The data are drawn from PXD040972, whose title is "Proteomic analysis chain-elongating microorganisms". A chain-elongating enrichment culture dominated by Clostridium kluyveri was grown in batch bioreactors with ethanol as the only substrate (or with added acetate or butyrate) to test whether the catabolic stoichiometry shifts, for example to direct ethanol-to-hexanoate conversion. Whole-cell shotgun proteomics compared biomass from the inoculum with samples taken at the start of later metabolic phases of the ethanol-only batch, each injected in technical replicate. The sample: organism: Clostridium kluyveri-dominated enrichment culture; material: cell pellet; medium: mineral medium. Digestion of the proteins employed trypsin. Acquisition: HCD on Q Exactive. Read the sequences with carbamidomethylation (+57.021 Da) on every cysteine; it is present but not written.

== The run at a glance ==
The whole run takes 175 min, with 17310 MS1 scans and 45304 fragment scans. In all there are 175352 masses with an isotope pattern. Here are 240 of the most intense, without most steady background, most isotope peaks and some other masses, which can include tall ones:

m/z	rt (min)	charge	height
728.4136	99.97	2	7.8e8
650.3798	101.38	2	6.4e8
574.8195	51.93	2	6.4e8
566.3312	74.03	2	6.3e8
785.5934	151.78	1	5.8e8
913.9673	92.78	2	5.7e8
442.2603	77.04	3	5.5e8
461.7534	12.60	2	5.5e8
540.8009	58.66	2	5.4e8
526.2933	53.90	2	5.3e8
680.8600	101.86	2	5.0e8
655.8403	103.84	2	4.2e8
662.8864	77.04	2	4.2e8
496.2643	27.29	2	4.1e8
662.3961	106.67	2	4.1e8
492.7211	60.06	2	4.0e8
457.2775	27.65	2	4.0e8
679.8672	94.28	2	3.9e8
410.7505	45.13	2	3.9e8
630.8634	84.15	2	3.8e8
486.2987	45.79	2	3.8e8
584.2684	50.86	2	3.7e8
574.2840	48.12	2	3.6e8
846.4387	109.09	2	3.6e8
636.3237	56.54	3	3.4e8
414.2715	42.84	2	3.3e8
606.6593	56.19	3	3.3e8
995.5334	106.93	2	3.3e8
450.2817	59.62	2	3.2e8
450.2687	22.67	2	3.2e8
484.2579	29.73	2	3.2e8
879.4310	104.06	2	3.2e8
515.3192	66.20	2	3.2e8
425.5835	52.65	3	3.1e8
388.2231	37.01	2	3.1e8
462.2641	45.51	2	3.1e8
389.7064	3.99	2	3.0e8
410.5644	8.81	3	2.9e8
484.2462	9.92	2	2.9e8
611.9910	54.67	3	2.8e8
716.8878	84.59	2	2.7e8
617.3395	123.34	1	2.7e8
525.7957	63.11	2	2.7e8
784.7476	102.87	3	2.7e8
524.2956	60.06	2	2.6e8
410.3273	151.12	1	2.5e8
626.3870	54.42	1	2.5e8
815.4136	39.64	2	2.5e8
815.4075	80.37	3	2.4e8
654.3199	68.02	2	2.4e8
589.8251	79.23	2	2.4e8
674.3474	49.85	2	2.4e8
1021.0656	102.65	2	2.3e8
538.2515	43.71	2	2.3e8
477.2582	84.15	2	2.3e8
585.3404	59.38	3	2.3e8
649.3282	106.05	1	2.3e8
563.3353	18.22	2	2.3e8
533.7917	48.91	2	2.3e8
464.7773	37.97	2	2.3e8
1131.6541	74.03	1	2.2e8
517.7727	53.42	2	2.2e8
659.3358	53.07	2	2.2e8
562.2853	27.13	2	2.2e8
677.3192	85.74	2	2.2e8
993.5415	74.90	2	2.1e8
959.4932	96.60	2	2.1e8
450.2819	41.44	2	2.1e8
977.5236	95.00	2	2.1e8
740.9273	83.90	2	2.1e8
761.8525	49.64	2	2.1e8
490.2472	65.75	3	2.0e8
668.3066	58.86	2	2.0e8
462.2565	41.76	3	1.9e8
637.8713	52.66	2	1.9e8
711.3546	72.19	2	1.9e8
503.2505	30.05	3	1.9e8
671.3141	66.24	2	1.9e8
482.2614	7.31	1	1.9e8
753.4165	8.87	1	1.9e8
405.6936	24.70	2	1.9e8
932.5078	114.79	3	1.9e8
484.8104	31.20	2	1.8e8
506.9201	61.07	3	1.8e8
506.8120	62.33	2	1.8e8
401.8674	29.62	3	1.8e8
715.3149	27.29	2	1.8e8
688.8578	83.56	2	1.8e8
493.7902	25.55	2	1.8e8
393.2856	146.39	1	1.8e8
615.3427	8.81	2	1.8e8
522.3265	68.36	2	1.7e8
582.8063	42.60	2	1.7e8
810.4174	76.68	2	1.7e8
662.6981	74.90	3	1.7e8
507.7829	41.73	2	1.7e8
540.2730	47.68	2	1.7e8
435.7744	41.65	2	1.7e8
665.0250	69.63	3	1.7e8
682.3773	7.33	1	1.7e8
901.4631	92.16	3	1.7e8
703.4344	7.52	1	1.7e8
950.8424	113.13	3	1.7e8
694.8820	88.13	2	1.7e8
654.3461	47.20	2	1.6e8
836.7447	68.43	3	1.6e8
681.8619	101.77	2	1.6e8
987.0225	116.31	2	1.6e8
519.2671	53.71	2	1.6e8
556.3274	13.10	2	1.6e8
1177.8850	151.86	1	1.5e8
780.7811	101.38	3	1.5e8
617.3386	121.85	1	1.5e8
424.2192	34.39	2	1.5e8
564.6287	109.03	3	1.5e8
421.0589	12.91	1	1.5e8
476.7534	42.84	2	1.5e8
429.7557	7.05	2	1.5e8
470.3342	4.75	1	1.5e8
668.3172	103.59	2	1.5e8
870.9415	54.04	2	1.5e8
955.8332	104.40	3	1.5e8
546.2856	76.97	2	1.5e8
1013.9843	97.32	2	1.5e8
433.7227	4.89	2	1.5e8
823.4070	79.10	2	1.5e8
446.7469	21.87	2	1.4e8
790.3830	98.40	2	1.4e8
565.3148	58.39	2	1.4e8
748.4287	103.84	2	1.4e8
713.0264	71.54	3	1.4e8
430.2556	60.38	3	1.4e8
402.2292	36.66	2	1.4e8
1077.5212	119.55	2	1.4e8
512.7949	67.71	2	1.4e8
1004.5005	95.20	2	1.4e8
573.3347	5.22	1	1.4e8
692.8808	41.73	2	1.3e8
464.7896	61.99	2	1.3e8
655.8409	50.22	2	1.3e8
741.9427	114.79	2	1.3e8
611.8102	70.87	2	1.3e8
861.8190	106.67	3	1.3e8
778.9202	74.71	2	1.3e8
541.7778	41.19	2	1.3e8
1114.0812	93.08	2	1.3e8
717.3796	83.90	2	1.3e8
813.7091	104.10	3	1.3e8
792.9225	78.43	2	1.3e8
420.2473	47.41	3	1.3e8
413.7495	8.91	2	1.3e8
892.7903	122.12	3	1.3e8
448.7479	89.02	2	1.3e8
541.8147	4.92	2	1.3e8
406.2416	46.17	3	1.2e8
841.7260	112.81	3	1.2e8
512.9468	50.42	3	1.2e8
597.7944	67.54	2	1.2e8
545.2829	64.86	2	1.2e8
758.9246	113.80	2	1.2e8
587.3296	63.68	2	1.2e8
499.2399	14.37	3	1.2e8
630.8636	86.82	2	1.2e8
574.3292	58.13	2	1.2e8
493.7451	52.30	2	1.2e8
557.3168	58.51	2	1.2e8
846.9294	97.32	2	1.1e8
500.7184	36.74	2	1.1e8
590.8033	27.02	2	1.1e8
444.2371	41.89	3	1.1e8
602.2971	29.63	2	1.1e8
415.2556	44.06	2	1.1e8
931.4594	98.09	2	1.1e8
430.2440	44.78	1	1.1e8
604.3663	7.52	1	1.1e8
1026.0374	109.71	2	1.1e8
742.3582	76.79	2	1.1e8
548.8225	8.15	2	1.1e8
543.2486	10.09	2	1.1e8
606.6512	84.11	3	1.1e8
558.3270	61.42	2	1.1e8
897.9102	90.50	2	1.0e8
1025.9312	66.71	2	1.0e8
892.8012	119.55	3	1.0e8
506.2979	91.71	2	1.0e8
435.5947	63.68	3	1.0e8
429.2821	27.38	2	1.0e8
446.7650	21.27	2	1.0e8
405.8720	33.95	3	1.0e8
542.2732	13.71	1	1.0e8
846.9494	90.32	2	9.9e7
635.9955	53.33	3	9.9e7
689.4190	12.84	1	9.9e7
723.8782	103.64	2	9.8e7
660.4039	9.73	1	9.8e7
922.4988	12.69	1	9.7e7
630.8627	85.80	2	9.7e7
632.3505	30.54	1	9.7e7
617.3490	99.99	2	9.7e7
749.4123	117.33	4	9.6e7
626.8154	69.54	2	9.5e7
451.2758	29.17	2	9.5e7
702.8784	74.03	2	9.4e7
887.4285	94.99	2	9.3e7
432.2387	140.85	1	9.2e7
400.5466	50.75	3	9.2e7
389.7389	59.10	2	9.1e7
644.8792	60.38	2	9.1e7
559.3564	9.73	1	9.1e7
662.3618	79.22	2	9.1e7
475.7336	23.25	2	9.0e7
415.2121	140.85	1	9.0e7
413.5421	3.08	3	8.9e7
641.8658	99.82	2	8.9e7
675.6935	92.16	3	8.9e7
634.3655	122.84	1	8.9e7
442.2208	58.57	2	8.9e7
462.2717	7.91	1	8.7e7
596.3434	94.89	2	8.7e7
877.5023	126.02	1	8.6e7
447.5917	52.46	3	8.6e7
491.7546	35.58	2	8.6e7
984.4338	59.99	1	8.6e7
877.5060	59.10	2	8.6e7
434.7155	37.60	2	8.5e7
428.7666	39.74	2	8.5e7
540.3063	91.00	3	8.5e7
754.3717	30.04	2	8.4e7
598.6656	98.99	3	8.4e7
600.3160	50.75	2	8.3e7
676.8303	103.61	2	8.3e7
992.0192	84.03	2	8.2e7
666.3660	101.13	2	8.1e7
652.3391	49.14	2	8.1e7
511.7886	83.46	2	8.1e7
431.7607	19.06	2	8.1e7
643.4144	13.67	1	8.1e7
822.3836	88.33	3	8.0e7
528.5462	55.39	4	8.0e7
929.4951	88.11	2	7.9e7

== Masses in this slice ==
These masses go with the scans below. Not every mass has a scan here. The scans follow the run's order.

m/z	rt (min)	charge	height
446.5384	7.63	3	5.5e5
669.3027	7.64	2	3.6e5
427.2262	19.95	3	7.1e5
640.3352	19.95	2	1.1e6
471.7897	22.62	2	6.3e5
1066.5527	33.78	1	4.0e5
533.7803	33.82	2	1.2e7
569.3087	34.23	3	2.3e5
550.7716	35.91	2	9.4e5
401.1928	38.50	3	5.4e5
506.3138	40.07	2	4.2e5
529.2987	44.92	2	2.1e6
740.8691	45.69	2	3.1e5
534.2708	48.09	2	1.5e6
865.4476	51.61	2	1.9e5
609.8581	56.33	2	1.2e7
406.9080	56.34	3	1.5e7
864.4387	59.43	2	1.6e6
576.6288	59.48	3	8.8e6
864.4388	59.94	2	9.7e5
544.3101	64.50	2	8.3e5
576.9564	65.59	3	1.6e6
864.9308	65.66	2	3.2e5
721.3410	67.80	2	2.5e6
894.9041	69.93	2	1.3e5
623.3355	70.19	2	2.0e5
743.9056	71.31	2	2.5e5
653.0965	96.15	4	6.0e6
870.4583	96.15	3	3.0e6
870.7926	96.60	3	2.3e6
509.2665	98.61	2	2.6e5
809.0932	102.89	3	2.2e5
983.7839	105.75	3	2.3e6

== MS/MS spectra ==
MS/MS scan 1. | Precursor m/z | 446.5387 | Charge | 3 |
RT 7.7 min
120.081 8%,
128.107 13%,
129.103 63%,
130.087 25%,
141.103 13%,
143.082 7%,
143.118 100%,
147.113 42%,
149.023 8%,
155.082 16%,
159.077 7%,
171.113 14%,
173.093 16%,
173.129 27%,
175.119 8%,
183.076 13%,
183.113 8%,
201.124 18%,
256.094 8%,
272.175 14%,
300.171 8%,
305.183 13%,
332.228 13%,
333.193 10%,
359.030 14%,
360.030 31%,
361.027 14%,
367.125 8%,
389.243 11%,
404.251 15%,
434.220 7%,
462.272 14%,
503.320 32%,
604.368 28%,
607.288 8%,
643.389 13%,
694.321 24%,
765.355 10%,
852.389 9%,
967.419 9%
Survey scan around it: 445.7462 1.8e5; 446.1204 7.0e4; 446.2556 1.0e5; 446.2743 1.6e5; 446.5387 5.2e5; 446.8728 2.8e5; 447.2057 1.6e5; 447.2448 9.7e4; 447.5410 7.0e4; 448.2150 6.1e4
Proposed peptide: GIEADSASCDGKK
Confidence in the match: 99%
Annotated peaks:
147.113	y1 +K
332.228	y3 +GK
607.288	y5 +CD
694.321	y6 +S
765.355	y7 +A
852.389	y8 +S
967.419	y9 +D
171.113	b2 +GI
129.103	y1-H2O
130.087	y1-NH3
143.118	a2

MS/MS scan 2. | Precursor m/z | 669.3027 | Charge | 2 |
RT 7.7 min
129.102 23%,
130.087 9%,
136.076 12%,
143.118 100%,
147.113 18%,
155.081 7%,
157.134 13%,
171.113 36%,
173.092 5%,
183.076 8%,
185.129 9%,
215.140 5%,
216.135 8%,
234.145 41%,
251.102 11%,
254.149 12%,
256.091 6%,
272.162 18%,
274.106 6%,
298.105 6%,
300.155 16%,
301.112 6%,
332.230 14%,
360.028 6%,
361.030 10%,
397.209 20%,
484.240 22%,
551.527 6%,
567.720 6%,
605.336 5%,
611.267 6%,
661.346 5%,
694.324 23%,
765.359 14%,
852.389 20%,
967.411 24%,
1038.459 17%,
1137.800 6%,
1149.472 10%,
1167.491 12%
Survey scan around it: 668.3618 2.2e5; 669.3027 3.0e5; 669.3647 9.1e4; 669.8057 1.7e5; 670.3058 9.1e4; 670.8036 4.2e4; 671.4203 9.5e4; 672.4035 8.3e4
Same neutral mass as scan 1, at another charge and at about the same time. Recurring here: that scan's b2, y1, y3, y6, y7, y8 and y9.
Proposed peptide: GIEADSASCDGKK
Confidence in the match: 99%
Annotated peaks:
147.113	y1 +K
332.230	y3 +GK
694.324	y6 +SCD
765.359	y7 +A
852.389	y8 +S
967.411	y9 +D
1038.459	y10 +A
1167.491	y11 +E
171.113	b2 +GI
300.155	b3 +E
129.102	y1-H2O
130.087	y1-NH3
1149.472	y11-H2O
143.118	a2
272.162	a3

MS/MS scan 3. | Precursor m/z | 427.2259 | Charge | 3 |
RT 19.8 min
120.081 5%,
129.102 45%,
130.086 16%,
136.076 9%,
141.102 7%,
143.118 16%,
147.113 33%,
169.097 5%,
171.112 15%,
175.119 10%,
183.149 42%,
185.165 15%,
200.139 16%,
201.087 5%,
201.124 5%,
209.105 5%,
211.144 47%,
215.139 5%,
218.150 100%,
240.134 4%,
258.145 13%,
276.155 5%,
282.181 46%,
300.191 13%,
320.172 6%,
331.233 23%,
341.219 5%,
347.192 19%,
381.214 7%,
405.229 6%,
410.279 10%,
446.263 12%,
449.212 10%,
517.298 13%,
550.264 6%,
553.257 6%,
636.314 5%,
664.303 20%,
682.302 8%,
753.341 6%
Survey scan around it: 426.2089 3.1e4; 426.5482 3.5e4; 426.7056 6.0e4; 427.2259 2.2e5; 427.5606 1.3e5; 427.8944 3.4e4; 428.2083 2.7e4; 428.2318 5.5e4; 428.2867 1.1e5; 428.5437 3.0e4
Proposed peptide: RYETNVAVAEK
Confidence in the match: 99%
Annotated peaks:
147.113	y1 +K
276.155	y2 +E
347.192	y3 +A
446.263	y4 +V
517.298	y5 +A
320.172	b2 +RY
449.212	b3 +E
550.264	b4 +T
664.303	b5 +N
129.102	y1-H2O
130.086	y1-NH3
258.145	y2-H2O
636.314	a5
341.219	int(VAVA)
136.076	Y immonium

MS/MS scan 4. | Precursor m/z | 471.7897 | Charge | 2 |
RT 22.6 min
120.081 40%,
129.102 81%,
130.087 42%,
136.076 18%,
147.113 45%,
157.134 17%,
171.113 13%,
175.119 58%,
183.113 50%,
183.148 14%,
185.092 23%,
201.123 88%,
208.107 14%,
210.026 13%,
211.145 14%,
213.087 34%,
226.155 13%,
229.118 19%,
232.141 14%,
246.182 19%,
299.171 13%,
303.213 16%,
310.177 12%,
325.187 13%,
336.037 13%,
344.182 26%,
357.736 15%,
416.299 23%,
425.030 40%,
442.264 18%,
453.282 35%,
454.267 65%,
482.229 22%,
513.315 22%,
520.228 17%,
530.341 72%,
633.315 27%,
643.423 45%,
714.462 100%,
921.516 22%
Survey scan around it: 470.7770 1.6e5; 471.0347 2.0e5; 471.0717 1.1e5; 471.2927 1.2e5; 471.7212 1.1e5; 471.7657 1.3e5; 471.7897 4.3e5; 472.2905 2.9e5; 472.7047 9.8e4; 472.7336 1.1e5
Proposed peptide: EVALNIKR
Confidence in the match: 99%
Annotated peaks:
175.119	y1 +R
303.213	y2 +K
416.299	y3 +I
530.341	y4 +N
643.423	y5 +L
714.462	y6 +A
357.736	y6(2+)
229.118	b2 +EV
513.315	y4-NH3
201.123	a2
299.171	int(ALN)

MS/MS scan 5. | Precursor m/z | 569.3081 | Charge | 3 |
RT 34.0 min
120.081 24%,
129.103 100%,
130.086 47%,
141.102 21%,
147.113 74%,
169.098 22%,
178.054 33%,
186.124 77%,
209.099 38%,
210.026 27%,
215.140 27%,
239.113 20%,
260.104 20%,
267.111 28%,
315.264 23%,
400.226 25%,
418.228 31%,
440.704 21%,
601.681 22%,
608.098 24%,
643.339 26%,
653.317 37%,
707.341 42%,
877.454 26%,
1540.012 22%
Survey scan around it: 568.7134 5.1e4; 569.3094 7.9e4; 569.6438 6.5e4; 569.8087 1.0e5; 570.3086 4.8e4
Proposed peptide: no reliable match

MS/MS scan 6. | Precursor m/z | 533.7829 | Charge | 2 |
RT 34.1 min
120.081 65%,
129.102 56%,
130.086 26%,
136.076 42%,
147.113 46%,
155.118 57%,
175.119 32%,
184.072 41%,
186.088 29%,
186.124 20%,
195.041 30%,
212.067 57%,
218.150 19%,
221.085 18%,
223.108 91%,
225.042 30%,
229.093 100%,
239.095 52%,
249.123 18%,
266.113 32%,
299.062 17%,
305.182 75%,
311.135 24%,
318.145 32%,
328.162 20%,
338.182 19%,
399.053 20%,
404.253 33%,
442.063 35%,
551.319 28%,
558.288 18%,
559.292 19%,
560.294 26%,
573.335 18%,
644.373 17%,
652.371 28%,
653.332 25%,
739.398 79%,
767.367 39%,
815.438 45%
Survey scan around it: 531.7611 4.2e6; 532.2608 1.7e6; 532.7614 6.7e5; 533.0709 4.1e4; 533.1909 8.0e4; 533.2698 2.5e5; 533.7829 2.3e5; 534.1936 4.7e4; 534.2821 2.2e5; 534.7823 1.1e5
Proposed peptide: NNVSTFVSAK
Confidence in the match: 90%
Annotated peaks:
147.113	y1 +K
218.150	y2 +A
305.182	y3 +S
404.253	y4 +V
551.319	y5 +F
652.371	y6 +T
739.398	y7 +S
229.093	b2 +NN
328.162	b3 +V
129.102	y1-H2O
130.086	y1-NH3
212.067	b2-NH3
311.135	b3-NH3
249.123	int(TF)
120.081	F immonium

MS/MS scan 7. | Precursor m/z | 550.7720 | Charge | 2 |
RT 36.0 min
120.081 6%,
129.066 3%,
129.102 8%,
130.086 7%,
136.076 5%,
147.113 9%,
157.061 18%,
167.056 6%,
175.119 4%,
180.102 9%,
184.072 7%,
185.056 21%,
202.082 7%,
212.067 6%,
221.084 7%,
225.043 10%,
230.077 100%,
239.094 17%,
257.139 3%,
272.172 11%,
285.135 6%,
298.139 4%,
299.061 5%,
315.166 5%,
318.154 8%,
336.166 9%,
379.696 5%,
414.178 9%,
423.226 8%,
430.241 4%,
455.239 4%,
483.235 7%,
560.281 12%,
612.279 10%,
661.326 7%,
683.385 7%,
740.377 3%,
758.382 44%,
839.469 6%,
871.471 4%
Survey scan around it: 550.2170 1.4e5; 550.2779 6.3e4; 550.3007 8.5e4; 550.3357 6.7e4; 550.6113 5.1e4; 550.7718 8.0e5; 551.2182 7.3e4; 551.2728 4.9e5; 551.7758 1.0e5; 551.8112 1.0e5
Proposed peptide: NN[+0.9840]IPTHFEK
Confidence in the match: 60%
Not ruled out: N[+0.9840]NIPTHFEK - 40%
Annotated peaks, taking the likeliest candidate:
147.113	y1 +K
423.226	y3 +FE
560.281	y4 +H
661.326	y5 +T
758.382	y6 +P
379.696	y6(2+)
871.471	y7 +I
230.077	b2 +NN[+0.9840]
129.102	y1-H2O
130.086	y1-NH3
740.377	y6-H2O
212.067	b2-H2O
202.082	a2
315.166	a3
257.139	int(HF-CO)
285.135	int(HF)
318.154	int(PTH-H2O)
336.166	int(PTH)
414.178	int(HFE)
483.235	int(PTHF)
612.279	int(PTHFE)
120.081	F immonium

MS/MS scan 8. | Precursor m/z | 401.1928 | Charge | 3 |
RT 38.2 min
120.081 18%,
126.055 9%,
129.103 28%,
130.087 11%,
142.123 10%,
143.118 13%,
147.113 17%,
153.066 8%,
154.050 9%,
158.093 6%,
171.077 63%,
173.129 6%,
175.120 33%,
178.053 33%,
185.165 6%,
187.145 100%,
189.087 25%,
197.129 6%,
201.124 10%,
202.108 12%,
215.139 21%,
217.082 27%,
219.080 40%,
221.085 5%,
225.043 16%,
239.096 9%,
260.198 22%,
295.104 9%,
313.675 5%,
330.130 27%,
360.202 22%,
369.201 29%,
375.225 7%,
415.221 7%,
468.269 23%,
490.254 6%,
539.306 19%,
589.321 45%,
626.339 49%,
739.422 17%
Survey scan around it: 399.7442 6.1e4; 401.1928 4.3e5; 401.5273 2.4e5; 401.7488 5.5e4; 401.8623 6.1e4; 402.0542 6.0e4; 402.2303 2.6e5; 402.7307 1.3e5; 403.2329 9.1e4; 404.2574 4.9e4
Proposed peptide: DMSEISAVGHR
Confidence in the match: 99%
Annotated peaks:
175.120	y1 +R
369.201	y3 +GH
468.269	y4 +V
539.306	y5 +A
626.339	y6 +S
313.675	y6(2+)
739.422	y7 +I
158.093	y1-NH3
219.080	a2

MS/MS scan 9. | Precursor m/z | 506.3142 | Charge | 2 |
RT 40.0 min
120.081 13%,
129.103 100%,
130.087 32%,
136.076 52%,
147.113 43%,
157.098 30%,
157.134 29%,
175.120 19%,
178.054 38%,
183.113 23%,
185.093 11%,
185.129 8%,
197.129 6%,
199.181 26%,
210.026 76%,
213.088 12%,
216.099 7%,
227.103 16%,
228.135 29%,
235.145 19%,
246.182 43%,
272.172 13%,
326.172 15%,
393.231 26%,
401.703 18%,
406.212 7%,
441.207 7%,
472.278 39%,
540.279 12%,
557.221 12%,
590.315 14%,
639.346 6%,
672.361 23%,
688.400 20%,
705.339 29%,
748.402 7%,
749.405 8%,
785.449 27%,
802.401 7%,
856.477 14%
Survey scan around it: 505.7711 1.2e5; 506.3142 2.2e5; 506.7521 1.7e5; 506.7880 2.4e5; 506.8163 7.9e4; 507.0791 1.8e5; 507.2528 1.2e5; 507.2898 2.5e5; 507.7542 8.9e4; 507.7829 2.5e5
Proposed peptide: ILPGTNAVVK
Confidence in the match: 90%
Annotated peaks:
147.113	y1 +K
246.182	y2 +V
688.400	y7
785.449	y8 +P
393.231	y8(2+)
129.103	y1-H2O
130.087	y1-NH3
199.181	a2
441.207	int(PGTNA)
540.279	int(PGTNAV)

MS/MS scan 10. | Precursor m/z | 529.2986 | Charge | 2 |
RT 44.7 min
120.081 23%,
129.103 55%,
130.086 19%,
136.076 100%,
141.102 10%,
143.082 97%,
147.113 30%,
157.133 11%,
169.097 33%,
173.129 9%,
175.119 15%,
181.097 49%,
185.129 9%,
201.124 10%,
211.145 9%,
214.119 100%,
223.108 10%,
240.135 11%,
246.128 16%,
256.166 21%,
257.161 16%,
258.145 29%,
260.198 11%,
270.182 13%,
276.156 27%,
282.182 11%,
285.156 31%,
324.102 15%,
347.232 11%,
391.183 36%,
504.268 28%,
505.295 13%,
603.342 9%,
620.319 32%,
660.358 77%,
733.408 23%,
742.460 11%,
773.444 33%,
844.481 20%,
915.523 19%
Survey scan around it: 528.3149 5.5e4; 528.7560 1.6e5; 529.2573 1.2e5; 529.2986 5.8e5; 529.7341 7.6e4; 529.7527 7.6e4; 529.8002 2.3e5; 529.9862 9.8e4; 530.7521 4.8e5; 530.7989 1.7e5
Proposed peptide: AAAALGVIDEK
Confidence in the match: 99%
Annotated peaks:
147.113	y1 +K
276.156	y2 +E
391.183	y3 +D
504.268	y4 +I
603.342	y5 +V
660.358	y6 +G
773.444	y7 +L
844.481	y8 +A
915.523	y9 +A
143.082	b2 +AA
214.119	b3 +A
285.156	b4 +A
129.103	y1-H2O
130.086	y1-NH3
258.145	y2-H2O
257.161	a4
157.133	int(AL-CO)
185.129	int(AL)
256.166	int(AAL)
270.182	int(LGV)

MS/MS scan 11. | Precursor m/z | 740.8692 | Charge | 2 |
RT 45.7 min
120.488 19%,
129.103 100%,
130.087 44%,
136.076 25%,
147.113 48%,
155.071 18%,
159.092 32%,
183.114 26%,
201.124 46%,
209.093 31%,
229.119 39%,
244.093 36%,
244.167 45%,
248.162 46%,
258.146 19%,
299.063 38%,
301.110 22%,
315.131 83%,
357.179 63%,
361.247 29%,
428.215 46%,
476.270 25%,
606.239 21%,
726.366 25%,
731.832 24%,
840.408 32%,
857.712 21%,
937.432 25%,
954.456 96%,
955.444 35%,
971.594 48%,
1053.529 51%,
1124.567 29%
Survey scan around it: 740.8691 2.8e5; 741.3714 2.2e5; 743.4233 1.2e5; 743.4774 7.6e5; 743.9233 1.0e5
Proposed peptide: IDQAVNNSYDITK
Confidence in the match: 99%
Annotated peaks:
147.113	y1 +K
248.162	y2 +T
361.247	y3 +I
476.270	y4 +D
726.366	y6 +SY
840.408	y7 +N
954.456	y8 +N
1053.529	y9 +V
1124.567	y10 +A
229.119	b2 +ID
357.179	b3 +Q
428.215	b4 +A
129.103	y1-H2O
130.087	y1-NH3
937.432	y8-NH3
201.124	a2
244.093	int(DQ)
315.131	int(DQA)
136.076	Y immonium

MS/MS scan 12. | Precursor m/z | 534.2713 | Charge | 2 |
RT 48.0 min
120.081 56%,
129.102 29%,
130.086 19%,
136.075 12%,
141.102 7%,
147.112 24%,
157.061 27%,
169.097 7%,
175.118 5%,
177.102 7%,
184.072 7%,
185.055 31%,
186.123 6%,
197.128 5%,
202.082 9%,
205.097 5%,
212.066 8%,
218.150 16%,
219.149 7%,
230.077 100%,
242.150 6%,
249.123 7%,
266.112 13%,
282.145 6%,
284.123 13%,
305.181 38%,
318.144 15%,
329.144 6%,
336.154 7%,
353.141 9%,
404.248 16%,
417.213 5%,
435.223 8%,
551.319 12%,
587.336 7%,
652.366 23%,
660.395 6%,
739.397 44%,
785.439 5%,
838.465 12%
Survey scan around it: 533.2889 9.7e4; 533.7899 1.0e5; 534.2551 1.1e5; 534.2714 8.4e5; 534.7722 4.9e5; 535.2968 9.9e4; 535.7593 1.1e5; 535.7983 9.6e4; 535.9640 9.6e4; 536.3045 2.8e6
Compared with scan 6, the neutral mass is about 0.98 Da heavier. Shared peaks include that scan's y1, y2, y3, y4, y5, y6 and y7. Shifted by that mass: that scan's b2 to 230.077, b3 to 329.144.
Proposed peptide: N[+0.9840]NVSTFVSAK
Confidence in the match: 55%
Not ruled out: NN[+0.9840]VSTFVSAK - 45%
Annotated peaks, taking the likeliest candidate:
147.112	y1 +K
218.150	y2 +A
305.181	y3 +S
404.248	y4 +V
551.319	y5 +F
652.366	y6 +T
739.397	y7 +S
838.465	y8 +V
230.077	b2 +N[+0.9840]N
329.144	b3 +V
129.102	y1-H2O
130.086	y1-NH3
212.066	b2-H2O
202.082	a2
249.123	int(TF)
318.144	int(STF-H2O)
336.154	int(STF)
435.223	int(VSTF)
120.081	F immonium

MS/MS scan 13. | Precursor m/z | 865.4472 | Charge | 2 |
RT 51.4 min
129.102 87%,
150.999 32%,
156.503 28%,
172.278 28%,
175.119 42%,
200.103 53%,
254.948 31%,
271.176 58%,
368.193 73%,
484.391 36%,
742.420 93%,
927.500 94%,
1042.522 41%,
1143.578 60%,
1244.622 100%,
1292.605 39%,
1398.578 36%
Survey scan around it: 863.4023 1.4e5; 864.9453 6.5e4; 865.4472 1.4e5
Proposed peptide: no peptide assigned

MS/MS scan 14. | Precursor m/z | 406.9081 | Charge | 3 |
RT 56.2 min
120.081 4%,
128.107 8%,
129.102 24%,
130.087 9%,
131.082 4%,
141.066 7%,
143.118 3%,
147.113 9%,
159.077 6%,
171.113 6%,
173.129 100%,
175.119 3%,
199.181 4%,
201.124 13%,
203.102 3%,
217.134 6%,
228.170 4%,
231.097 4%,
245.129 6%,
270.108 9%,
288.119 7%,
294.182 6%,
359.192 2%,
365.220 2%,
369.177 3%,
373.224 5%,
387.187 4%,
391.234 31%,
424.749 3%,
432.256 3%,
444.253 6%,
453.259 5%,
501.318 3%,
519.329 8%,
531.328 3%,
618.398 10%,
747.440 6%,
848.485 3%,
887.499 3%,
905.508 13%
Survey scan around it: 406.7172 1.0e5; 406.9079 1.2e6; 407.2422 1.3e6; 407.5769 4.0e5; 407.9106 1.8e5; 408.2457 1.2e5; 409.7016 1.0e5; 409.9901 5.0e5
Proposed peptide: SLIGTEVKPFK
Confidence in the match: 99%
Annotated peaks:
147.113	y1 +K
294.182	y2 +F
391.234	y3 +P
519.329	y4 +K
618.398	y5 +V
747.440	y6 +E
848.485	y7 +T
424.749	y7(2+)
905.508	y8 +G
453.259	y8(2+)
201.124	b2 +SL
129.102	y1-H2O
130.087	y1-NH3
373.224	y3-H2O
501.318	y4-H2O
365.220	y6-H2O(2+)
887.499	y8-H2O
444.253	y8-H2O(2+)
173.129	a2
131.082	int(GT-CO)
141.066	int(GT-H2O)
143.118	int(IG-CO)
159.077	int(GT)
171.113	int(IG)
203.102	int(TE-CO)
217.134	int(PF-CO)
228.170	int(VK)
231.097	int(TE)
245.129	int(PF)
270.108	int(GTE-H2O)
288.119	int(GTE)
387.187	int(GTEV)
120.081	F immonium

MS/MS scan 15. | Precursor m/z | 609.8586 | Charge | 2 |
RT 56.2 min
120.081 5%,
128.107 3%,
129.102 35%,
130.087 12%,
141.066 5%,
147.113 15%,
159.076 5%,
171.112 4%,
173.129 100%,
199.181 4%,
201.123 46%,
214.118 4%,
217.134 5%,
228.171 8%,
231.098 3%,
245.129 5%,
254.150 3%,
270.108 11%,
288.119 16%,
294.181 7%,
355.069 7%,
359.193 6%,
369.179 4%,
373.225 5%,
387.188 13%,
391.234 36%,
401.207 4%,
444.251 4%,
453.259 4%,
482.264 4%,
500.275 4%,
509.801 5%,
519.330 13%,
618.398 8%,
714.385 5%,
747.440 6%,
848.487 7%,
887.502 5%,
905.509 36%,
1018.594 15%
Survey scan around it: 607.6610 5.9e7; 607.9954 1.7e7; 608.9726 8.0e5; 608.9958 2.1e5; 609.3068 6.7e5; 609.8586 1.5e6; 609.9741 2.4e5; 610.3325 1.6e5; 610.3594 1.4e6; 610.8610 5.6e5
Same neutral mass as scan 14, at another charge and at about the same time. Shared peaks include scan 14's y2, y3, y4, y5, y6, y7, y8 and y8(2+).
Proposed peptide: SLIGTEVKPFK
Confidence in the match: 99%
Annotated peaks:
147.113	y1 +K
294.181	y2 +F
391.234	y3 +P
519.330	y4 +K
618.398	y5 +V
747.440	y6 +E
848.487	y7 +T
905.509	y8 +G
453.259	y8(2+)
1018.594	y9 +I
509.801	y9(2+)
201.123	b2 +SL
129.102	y1-H2O
130.087	y1-NH3
373.225	y3-H2O
887.502	y8-H2O
444.251	y8-H2O(2+)
173.129	a2
141.066	int(GT-H2O)
159.076	int(GT)
171.112	int(IG)
217.134	int(PF-CO)
228.171	int(VK)
231.098	int(TE)
245.129	int(PF)
270.108	int(GTE-H2O)
288.119	int(GTE)
387.188	int(GTEV)
120.081	F immonium

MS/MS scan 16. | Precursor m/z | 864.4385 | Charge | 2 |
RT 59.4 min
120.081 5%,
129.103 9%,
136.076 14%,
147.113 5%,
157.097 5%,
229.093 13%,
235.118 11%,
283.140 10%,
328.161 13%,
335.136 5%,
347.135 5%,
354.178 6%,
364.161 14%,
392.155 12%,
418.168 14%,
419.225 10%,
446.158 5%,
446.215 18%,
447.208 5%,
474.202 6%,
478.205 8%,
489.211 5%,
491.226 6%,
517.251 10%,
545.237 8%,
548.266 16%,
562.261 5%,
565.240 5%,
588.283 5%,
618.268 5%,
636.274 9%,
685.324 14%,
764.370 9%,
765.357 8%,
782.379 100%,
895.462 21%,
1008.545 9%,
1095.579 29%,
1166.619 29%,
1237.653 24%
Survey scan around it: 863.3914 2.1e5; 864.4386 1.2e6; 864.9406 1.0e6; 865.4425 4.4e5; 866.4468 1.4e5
Proposed peptide: VGGNYAASLLPHENSAK
Confidence in the match: 99%
Annotated peaks:
147.113	y1 +K
419.225	y4 +NSA
548.266	y5 +E
685.324	y6 +H
782.379	y7 +P
895.462	y8 +L
1008.545	y9 +L
1095.579	y10 +S
1166.619	y11 +A
1237.653	y12 +A
157.097	b2 +VG
328.161	b4 +GN
491.226	b5 +Y
562.261	b6 +A
764.370	y7-H2O
765.357	y7-NH3
474.202	b5-NH3
545.237	b6-NH3
129.103	a2
229.093	int(GGN)
235.118	int(PH)
335.136	int(GNY)
364.161	int(PHE)
392.155	int(GGNY)
478.205	int(PHEN)
565.240	int(PHENS)
636.274	int(PHENSA)
136.076	Y immonium

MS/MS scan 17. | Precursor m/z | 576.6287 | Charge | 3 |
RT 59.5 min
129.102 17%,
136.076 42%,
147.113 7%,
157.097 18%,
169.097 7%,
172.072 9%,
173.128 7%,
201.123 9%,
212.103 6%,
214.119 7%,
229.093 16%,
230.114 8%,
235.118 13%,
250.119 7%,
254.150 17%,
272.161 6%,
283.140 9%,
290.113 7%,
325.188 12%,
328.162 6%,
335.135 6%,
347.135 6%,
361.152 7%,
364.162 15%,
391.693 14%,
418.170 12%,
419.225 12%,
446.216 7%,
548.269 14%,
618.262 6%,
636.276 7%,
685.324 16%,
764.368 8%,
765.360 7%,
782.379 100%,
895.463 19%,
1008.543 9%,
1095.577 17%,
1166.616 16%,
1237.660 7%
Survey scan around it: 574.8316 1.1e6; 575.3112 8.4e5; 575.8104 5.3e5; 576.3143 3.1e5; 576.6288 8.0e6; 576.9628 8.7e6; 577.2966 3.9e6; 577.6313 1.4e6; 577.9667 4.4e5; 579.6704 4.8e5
Same neutral mass as scan 16, in a different charge state and at about the same time. Recurring here: scan 16's y5, y6, y7, y8, y9, y10, y11 and y12.
Proposed peptide: VGGNYAASLLPHENSAK
Confidence in the match: 99%
Annotated peaks:
147.113	y1 +K
419.225	y4 +NSA
548.269	y5 +E
685.324	y6 +H
782.379	y7 +P
391.693	y7(2+)
895.463	y8 +L
1008.543	y9 +L
1095.577	y10 +S
1166.616	y11 +A
1237.660	y12 +A
157.097	b2 +VG
214.119	b3 +G
328.162	b4 +N
201.123	y2-NH3
764.368	y7-H2O
765.360	y7-NH3
129.102	a2
172.072	int(GN)
212.103	int(AAS-H2O)
229.093	int(GGN)
230.114	int(AAS)
235.118	int(PH)
254.150	int(ASL-H2O)
272.161	int(ASL)
335.135	int(GNY)
364.162	int(PHE)
636.276	int(PHENSA)
136.076	Y immonium

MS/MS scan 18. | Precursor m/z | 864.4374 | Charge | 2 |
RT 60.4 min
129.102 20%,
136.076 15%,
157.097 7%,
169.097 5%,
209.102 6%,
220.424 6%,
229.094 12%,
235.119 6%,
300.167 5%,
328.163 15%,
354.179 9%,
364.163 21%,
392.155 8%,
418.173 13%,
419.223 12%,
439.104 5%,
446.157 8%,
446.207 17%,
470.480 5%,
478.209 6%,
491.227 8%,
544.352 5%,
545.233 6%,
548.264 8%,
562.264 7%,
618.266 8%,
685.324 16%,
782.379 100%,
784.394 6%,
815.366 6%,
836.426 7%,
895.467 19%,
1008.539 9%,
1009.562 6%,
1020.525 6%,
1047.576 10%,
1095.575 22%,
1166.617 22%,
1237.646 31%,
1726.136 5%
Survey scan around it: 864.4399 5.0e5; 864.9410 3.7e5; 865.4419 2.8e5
The same precursor as scan 16. The peaks in common include scan 16's y5, y6, y7, y8, y9, y10, y11 and y12.
Proposed peptide: VGGNYAASLLPHENSAK
Confidence in the match: 99%
Annotated peaks:
419.223	y4
548.264	y5 +E
685.324	y6 +H
782.379	y7 +P
895.467	y8 +L
1008.539	y9 +L
1095.575	y10 +S
1166.617	y11 +A
1237.646	y12 +A
157.097	b2 +VG
328.163	b4 +GN
491.227	b5 +Y
562.264	b6 +A
545.233	b6-NH3
129.102	a2
300.167	a4
229.094	int(GGN)
235.119	int(PH)
364.163	int(PHE)
392.155	int(GGNY)
136.076	Y immonium

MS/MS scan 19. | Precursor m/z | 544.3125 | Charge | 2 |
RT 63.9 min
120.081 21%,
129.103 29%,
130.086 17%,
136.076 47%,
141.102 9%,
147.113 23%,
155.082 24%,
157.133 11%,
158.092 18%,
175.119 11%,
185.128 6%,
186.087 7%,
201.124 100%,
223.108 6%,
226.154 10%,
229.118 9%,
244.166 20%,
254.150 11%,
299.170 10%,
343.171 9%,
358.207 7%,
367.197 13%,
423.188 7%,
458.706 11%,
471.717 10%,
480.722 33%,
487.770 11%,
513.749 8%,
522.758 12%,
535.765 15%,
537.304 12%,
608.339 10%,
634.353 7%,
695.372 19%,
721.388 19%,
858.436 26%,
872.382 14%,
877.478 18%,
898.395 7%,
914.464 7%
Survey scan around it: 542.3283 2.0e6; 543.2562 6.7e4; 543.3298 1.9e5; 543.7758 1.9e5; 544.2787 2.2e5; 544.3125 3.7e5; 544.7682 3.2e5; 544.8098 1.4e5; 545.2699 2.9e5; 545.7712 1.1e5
Proposed peptide: IPGVSYLNPK
Confidence in the match: 99%
Annotated peaks:
147.113	y1 +K
244.166	y2 +P
358.207	y3 +N
634.353	y5 +YL
721.388	y6 +S
877.478	y8 +GV
487.770	y9(2+) +P
129.103	y1-H2O
130.086	y1-NH3
226.154	y2-H2O
254.150	int(PGV)
136.076	Y immonium

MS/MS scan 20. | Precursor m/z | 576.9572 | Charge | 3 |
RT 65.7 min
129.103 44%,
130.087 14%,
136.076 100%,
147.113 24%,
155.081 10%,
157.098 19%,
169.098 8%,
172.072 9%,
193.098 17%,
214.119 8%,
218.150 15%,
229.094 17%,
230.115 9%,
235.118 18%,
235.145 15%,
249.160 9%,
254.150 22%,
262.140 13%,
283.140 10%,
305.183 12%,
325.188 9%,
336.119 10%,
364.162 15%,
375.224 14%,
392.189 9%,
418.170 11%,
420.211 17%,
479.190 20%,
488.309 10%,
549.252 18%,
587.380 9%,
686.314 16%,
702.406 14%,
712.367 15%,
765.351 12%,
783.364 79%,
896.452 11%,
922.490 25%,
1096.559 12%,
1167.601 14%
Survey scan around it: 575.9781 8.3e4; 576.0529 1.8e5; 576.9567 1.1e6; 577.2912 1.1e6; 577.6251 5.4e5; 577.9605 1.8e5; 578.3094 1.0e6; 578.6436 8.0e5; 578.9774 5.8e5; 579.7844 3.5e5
Compared with scan 17, this peptide measures about 0.99 Da heavier. Shared peaks include that scan's b2, b3 and y1. Shifted by that mass, divided by the ion's charge: scan 17's y4 to 420.211, y5 to 549.252, y6 to 686.314, y7 to 783.364, y7(2+) to 392.189.
Proposed peptide: VGGNYAASLLPHEN[+0.9840]SAK
Confidence in the match: 99%
Annotated peaks:
147.113	y1 +K
218.150	y2 +A
305.183	y3 +S
420.211	y4 +N[+0.9840]
549.252	y5 +E
686.314	y6 +H
783.364	y7 +P
392.189	y7(2+)
896.452	y8 +L
1096.559	y10 +SL
1167.601	y11 +A
157.098	b2 +VG
214.119	b3 +G
130.087	y1-NH3
765.351	y7-H2O
129.103	a2
172.072	int(GN)
229.094	int(GGN)
230.115	int(AAS)
235.118	int(PH)
364.162	int(PHE)
479.190	int(PHEN[+0.9840])
136.076	Y immonium

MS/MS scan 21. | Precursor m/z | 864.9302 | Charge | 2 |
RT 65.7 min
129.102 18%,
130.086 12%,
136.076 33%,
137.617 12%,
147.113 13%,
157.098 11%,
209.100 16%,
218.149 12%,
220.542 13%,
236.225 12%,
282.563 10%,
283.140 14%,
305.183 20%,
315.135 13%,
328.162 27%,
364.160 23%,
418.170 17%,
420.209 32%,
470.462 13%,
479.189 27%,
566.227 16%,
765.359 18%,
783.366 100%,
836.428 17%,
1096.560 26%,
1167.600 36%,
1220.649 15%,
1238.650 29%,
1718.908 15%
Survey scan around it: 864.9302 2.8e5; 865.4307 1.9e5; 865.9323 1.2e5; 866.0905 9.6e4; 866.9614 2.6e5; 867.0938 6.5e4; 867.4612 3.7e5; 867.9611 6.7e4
The same neutral mass as scan 20, in a different charge state and at about the same time. Shared peaks include that scan's b2, y1, y2, y3, y4, y7, y10 and y11.
Proposed peptide: VGGNYAASLLPHEN[+0.9840]SAK
Confidence in the match: 98%
Annotated peaks:
147.113	y1 +K
218.149	y2 +A
305.183	y3 +S
420.209	y4 +N[+0.9840]
783.366	y7 +PHE
1096.560	y10 +SLL
1167.600	y11 +A
1238.650	y12 +A
157.098	b2 +VG
328.162	b4 +GN
130.086	y1-NH3
765.359	y7-H2O
1220.649	y12-H2O
129.102	a2
364.160	int(PHE)
479.189	int(PHEN[+0.9840])
136.076	Y immonium

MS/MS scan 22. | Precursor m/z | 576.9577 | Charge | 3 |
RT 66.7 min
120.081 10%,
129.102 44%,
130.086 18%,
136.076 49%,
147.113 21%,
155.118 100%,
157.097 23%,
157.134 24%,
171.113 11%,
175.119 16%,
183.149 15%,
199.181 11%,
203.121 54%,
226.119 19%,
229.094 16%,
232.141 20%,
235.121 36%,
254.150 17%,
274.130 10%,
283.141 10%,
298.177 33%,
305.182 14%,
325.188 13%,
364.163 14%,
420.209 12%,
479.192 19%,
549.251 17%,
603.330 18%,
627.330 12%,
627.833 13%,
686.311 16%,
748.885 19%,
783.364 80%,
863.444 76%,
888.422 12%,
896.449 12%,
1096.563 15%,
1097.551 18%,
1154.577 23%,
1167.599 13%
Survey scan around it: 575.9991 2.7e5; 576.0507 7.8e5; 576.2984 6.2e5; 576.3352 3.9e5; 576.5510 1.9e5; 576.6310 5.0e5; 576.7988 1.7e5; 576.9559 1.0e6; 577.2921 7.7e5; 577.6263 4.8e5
Same precursor as scan 20. The peaks in common include scan 20's y3, y4, y5, y6, y7, y8, y10 and y11.
Proposed peptide: VGGNYAASLLPHEN[+0.9840]SAK
Confidence in the match: 99%
Annotated peaks:
147.113	y1 +K
305.182	y3 +SA
420.209	y4 +N[+0.9840]
549.251	y5 +E
686.311	y6 +H
783.364	y7 +P
896.449	y8 +L
1096.563	y10 +SL
1167.599	y11 +A
157.097	b2 +VG
130.086	y1-NH3
129.102	a2
229.094	int(GGN)
364.163	int(PHE)
479.192	int(PHEN[+0.9840])
136.076	Y immonium

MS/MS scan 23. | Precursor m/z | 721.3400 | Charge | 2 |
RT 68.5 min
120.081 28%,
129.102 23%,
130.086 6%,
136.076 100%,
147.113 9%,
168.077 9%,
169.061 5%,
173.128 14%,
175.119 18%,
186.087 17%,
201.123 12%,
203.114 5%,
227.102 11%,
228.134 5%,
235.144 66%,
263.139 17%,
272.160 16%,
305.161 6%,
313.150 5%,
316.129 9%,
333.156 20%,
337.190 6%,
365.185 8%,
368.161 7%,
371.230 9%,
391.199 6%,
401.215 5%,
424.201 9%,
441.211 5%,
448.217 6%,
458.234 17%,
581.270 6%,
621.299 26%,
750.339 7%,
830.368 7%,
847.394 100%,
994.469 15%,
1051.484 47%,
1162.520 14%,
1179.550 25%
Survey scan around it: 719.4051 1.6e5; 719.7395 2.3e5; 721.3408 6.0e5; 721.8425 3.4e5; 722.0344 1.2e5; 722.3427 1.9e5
Proposed peptide: YVQGFPEYGPER
Confidence in the match: 99%
Annotated peaks:
175.119	y1 +R
401.215	y3 +PE
458.234	y4 +G
621.299	y5 +Y
750.339	y6 +E
847.394	y7 +P
424.201	y7(2+)
994.469	y8 +F
1051.484	y9 +G
1179.550	y10 +Q
263.139	b2 +YV
391.199	b3 +Q
448.217	b4 +G
441.211	y4-NH3
830.368	y7-NH3
1162.520	y10-NH3
581.270	y10-H2O(2+)
235.144	a2
186.087	int(QG)
227.102	int(PE)
228.134	int(VQ)
333.156	int(QGF)
120.081	F immonium
136.076	Y immonium

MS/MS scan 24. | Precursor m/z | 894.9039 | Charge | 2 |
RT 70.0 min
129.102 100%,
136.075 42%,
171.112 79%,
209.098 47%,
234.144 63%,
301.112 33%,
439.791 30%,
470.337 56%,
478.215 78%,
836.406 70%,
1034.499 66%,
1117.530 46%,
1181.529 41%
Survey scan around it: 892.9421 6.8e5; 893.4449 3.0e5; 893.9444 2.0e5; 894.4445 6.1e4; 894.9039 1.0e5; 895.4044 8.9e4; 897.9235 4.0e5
Proposed peptide: LGASDYM[+15.9949]DGGLTIEDSK via the M+1 peak
Confidence in the match: 90%
Annotated peaks:
234.144	y2 +SK
478.215	y4 +ED
1034.499	y10
1181.529	y11 +M[+15.9949]
171.112	b2 +LG
129.102	y1-H2O
1117.530	y11-CH4SO
136.075	Y immonium

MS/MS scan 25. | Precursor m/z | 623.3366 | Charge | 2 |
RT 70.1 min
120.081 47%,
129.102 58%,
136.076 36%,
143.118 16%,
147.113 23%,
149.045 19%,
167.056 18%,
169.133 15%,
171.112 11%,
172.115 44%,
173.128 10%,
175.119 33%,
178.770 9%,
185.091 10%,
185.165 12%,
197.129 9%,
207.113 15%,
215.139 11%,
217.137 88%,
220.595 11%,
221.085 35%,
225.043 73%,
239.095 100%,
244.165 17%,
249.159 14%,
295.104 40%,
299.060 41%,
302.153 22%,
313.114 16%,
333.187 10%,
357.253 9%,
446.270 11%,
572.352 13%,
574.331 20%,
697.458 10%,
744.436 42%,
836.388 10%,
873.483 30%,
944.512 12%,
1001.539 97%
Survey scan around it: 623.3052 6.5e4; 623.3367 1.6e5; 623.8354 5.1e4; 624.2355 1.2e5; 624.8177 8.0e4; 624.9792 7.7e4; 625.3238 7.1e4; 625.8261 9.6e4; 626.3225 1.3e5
Proposed peptide: MLGAEGIQLGTR
Confidence in the match: 99%
Annotated peaks:
175.119	y1 +R
333.187	y3 +GT
446.270	y4 +L
574.331	y5 +Q
744.436	y7 +GI
873.483	y8 +E
944.512	y9 +A
1001.539	y10 +G
302.153	b3 +MLG
217.137	a2

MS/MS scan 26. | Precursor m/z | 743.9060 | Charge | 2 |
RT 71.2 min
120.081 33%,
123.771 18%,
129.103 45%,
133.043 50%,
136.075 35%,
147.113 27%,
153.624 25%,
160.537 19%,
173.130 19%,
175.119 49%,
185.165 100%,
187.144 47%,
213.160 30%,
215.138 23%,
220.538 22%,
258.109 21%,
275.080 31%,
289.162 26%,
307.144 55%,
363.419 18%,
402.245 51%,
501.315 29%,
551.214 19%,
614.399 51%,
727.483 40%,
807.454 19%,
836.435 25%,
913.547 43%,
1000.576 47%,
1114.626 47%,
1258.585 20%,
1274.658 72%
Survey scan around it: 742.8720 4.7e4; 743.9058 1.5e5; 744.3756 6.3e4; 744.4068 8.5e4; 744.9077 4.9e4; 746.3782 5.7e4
Proposed peptide: VICNSGEIIVLNR
Confidence in the match: 99%
Annotated peaks:
175.119	y1 +R
289.162	y2 +N
402.245	y3 +L
501.315	y4 +V
614.399	y5 +I
727.483	y6 +I
913.547	y8 +GE
1000.576	y9 +S
1114.626	y10 +N
1274.658	y11 +C
213.160	b2 +VI
185.165	a2
275.080	int(CN)
133.043	C(cam) immonium

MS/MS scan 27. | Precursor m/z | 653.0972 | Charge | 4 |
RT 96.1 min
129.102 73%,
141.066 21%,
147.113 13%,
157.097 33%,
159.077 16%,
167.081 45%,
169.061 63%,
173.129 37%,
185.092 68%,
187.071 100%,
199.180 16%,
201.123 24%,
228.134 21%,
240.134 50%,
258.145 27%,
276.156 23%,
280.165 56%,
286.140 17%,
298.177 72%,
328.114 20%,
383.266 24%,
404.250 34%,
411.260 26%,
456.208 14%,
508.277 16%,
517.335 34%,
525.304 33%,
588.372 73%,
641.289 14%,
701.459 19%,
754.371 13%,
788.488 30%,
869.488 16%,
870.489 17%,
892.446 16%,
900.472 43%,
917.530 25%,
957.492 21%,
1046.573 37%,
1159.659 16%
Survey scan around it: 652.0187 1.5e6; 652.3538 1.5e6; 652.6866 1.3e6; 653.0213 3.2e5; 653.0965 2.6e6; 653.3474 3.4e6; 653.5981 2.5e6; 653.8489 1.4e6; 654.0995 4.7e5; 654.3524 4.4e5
Proposed peptide: EGVPSIINPDDKNALEESIALKEK
Confidence in the match: 99%
Annotated peaks:
147.113	y1 +K
276.156	y2 +E
404.250	y3 +K
517.335	y4 +L
588.372	y5 +A
701.459	y6 +I
788.488	y7 +S
917.530	y8 +E
1046.573	y9 +E
1159.659	y10 +L
900.472	y16(2+)
957.492	y17(2+) +N
187.071	b2 +EG
286.140	b3 +V
129.102	y1-H2O
169.061	b2-H2O
159.077	a2
258.145	a3
157.097	int(GV)
167.081	int(PS-H2O)
173.129	int(SI-CO)
185.092	int(PS)
201.123	int(SI)
228.134	int(IN)
280.165	int(PSI-H2O)
298.177	int(PSI)
328.114	int(PDD)
411.260	int(PSII)
456.208	int(PDDK)
525.304	int(PSIIN)
641.289	int(PDDKNA)

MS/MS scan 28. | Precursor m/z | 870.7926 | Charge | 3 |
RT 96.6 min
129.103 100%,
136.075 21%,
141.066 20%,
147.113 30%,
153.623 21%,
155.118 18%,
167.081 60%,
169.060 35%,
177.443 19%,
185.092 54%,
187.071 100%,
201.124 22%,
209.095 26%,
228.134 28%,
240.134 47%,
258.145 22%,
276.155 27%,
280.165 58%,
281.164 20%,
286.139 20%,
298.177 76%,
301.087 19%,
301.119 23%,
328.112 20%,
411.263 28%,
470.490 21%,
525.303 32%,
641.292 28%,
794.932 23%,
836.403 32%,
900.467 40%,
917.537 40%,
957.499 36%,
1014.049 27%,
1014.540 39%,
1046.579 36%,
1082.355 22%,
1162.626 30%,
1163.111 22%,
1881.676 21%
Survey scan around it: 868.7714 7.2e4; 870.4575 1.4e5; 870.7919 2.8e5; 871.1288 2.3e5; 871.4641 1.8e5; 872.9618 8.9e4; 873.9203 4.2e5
Proposed peptide: EGVPSIINPDDKNALEESIALKEK via the M+1 peak
Confidence in the match: 90%
Annotated peaks:
147.113	y1 +K
276.155	y2 +E
917.537	y8
1046.579	y9 +E
900.467	y16(2+)
957.499	y17(2+) +N
1014.049	y18(2+) +I
1162.626	y21(2+) +PSI
187.071	b2 +EG
286.139	b3 +V
129.103	y1-H2O
169.060	b2-H2O
258.145	a3
280.165	int(PSI-H2O)
298.177	int(PSI)
411.263	int(PSII)
525.303	int(PSIIN)
641.292	int(PDDKNA)

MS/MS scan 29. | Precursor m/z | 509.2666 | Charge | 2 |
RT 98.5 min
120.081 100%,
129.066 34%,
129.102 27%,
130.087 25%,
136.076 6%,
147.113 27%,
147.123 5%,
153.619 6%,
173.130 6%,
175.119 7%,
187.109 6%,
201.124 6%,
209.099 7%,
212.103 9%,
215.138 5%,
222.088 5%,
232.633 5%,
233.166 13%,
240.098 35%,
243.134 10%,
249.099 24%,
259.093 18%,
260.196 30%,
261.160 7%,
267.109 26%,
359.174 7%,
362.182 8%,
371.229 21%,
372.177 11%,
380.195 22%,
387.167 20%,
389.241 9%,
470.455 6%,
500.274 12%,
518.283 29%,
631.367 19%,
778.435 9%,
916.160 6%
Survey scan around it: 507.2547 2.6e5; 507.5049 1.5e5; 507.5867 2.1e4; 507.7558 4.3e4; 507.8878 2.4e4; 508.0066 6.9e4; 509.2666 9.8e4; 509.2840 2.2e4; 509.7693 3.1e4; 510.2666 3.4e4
Proposed peptide: [-17.0265]-QQFLEELK
Confidence in the match: 99%
Annotated peaks:
147.113	y1 +K
260.196	y2 +L
389.241	y3 +E
518.283	y4 +E
631.367	y5 +L
778.435	y6 +F
240.098	b2 +[-17.0265]-QQ
387.167	b3 +F
129.102	y1-H2O
130.087	y1-NH3
371.229	y3-H2O
500.274	y4-H2O
222.088	b2-H2O
212.103	a2
359.174	a3
215.138	int(LE-CO)
233.166	int(FL-CO)
243.134	int(LE)
259.093	int(EE)
261.160	int(FL)
372.177	int(LEE)
120.081	F immonium

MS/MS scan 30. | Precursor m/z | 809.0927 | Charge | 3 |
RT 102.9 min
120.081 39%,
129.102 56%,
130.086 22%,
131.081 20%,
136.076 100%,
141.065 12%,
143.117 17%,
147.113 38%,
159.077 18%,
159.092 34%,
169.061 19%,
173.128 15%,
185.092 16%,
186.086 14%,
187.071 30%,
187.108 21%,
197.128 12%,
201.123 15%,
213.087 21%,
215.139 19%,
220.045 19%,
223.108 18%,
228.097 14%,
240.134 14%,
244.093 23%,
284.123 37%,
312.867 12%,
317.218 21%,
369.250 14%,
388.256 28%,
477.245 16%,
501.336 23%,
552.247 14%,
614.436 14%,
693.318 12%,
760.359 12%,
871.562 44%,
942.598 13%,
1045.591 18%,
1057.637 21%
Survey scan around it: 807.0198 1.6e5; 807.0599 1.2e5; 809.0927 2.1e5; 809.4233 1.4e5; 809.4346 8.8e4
Proposed peptide: YNKAPDAISASSYN[+0.9840]AGSLLIAAVK
Confidence in the match: 85%
Annotated peaks:
147.113	y1 +K
317.218	y3 +AV
388.256	y4 +A
501.336	y5 +I
871.562	y9
942.598	y10 +A
1057.637	y11 +N[+0.9840]
477.245	b4
760.359	b7 +PDA
129.102	y1-H2O
130.086	y1-NH3
244.093	int(N[+0.9840]AG)
284.123	int(APD)
369.250	int(LIAA)
136.076	Y immonium

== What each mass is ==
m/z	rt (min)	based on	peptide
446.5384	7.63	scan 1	GIEADSASCDGKK
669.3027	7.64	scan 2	GIEADSASCDGKK
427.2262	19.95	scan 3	RYETNVAVAEK
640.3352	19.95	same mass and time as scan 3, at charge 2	RYETNVAVAEK
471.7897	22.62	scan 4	EVALNIKR
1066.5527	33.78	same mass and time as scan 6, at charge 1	NNVSTFVSAK
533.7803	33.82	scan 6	NNVSTFVSAK
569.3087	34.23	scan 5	unlabelled
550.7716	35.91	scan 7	NN[+0.9840]IPTHFEK (site uncertain)
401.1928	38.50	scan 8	DMSEISAVGHR
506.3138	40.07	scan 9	ILPGTNAVVK
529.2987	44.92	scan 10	AAAALGVIDEK
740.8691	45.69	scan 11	IDQAVNNSYDITK
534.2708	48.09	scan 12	N[+0.9840]NVSTFVSAK (site uncertain)
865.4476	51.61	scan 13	unlabelled
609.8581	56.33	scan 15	SLIGTEVKPFK
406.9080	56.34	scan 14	SLIGTEVKPFK
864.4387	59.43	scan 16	VGGNYAASLLPHENSAK
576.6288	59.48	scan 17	VGGNYAASLLPHENSAK
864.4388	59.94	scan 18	VGGNYAASLLPHENSAK
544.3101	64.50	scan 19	IPGVSYLNPK
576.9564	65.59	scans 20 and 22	VGGNYAASLLPHEN[+0.9840]SAK
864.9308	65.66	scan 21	VGGNYAASLLPHEN[+0.9840]SAK
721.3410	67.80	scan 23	YVQGFPEYGPER
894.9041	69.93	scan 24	LGASDYM[+15.9949]DGGLTIEDSK via the M+1 peak
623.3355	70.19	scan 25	MLGAEGIQLGTR
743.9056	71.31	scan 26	VICNSGEIIVLNR
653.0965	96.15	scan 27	EGVPSIINPDDKNALEESIALKEK
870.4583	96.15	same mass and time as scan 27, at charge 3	EGVPSIINPDDKNALEESIALKEK
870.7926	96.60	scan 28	EGVPSIINPDDKNALEESIALKEK via the M+1 peak
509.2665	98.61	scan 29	[-17.0265]-QQFLEELK
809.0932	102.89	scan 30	YNKAPDAISASSYN[+0.9840]AGSLLIAAVK
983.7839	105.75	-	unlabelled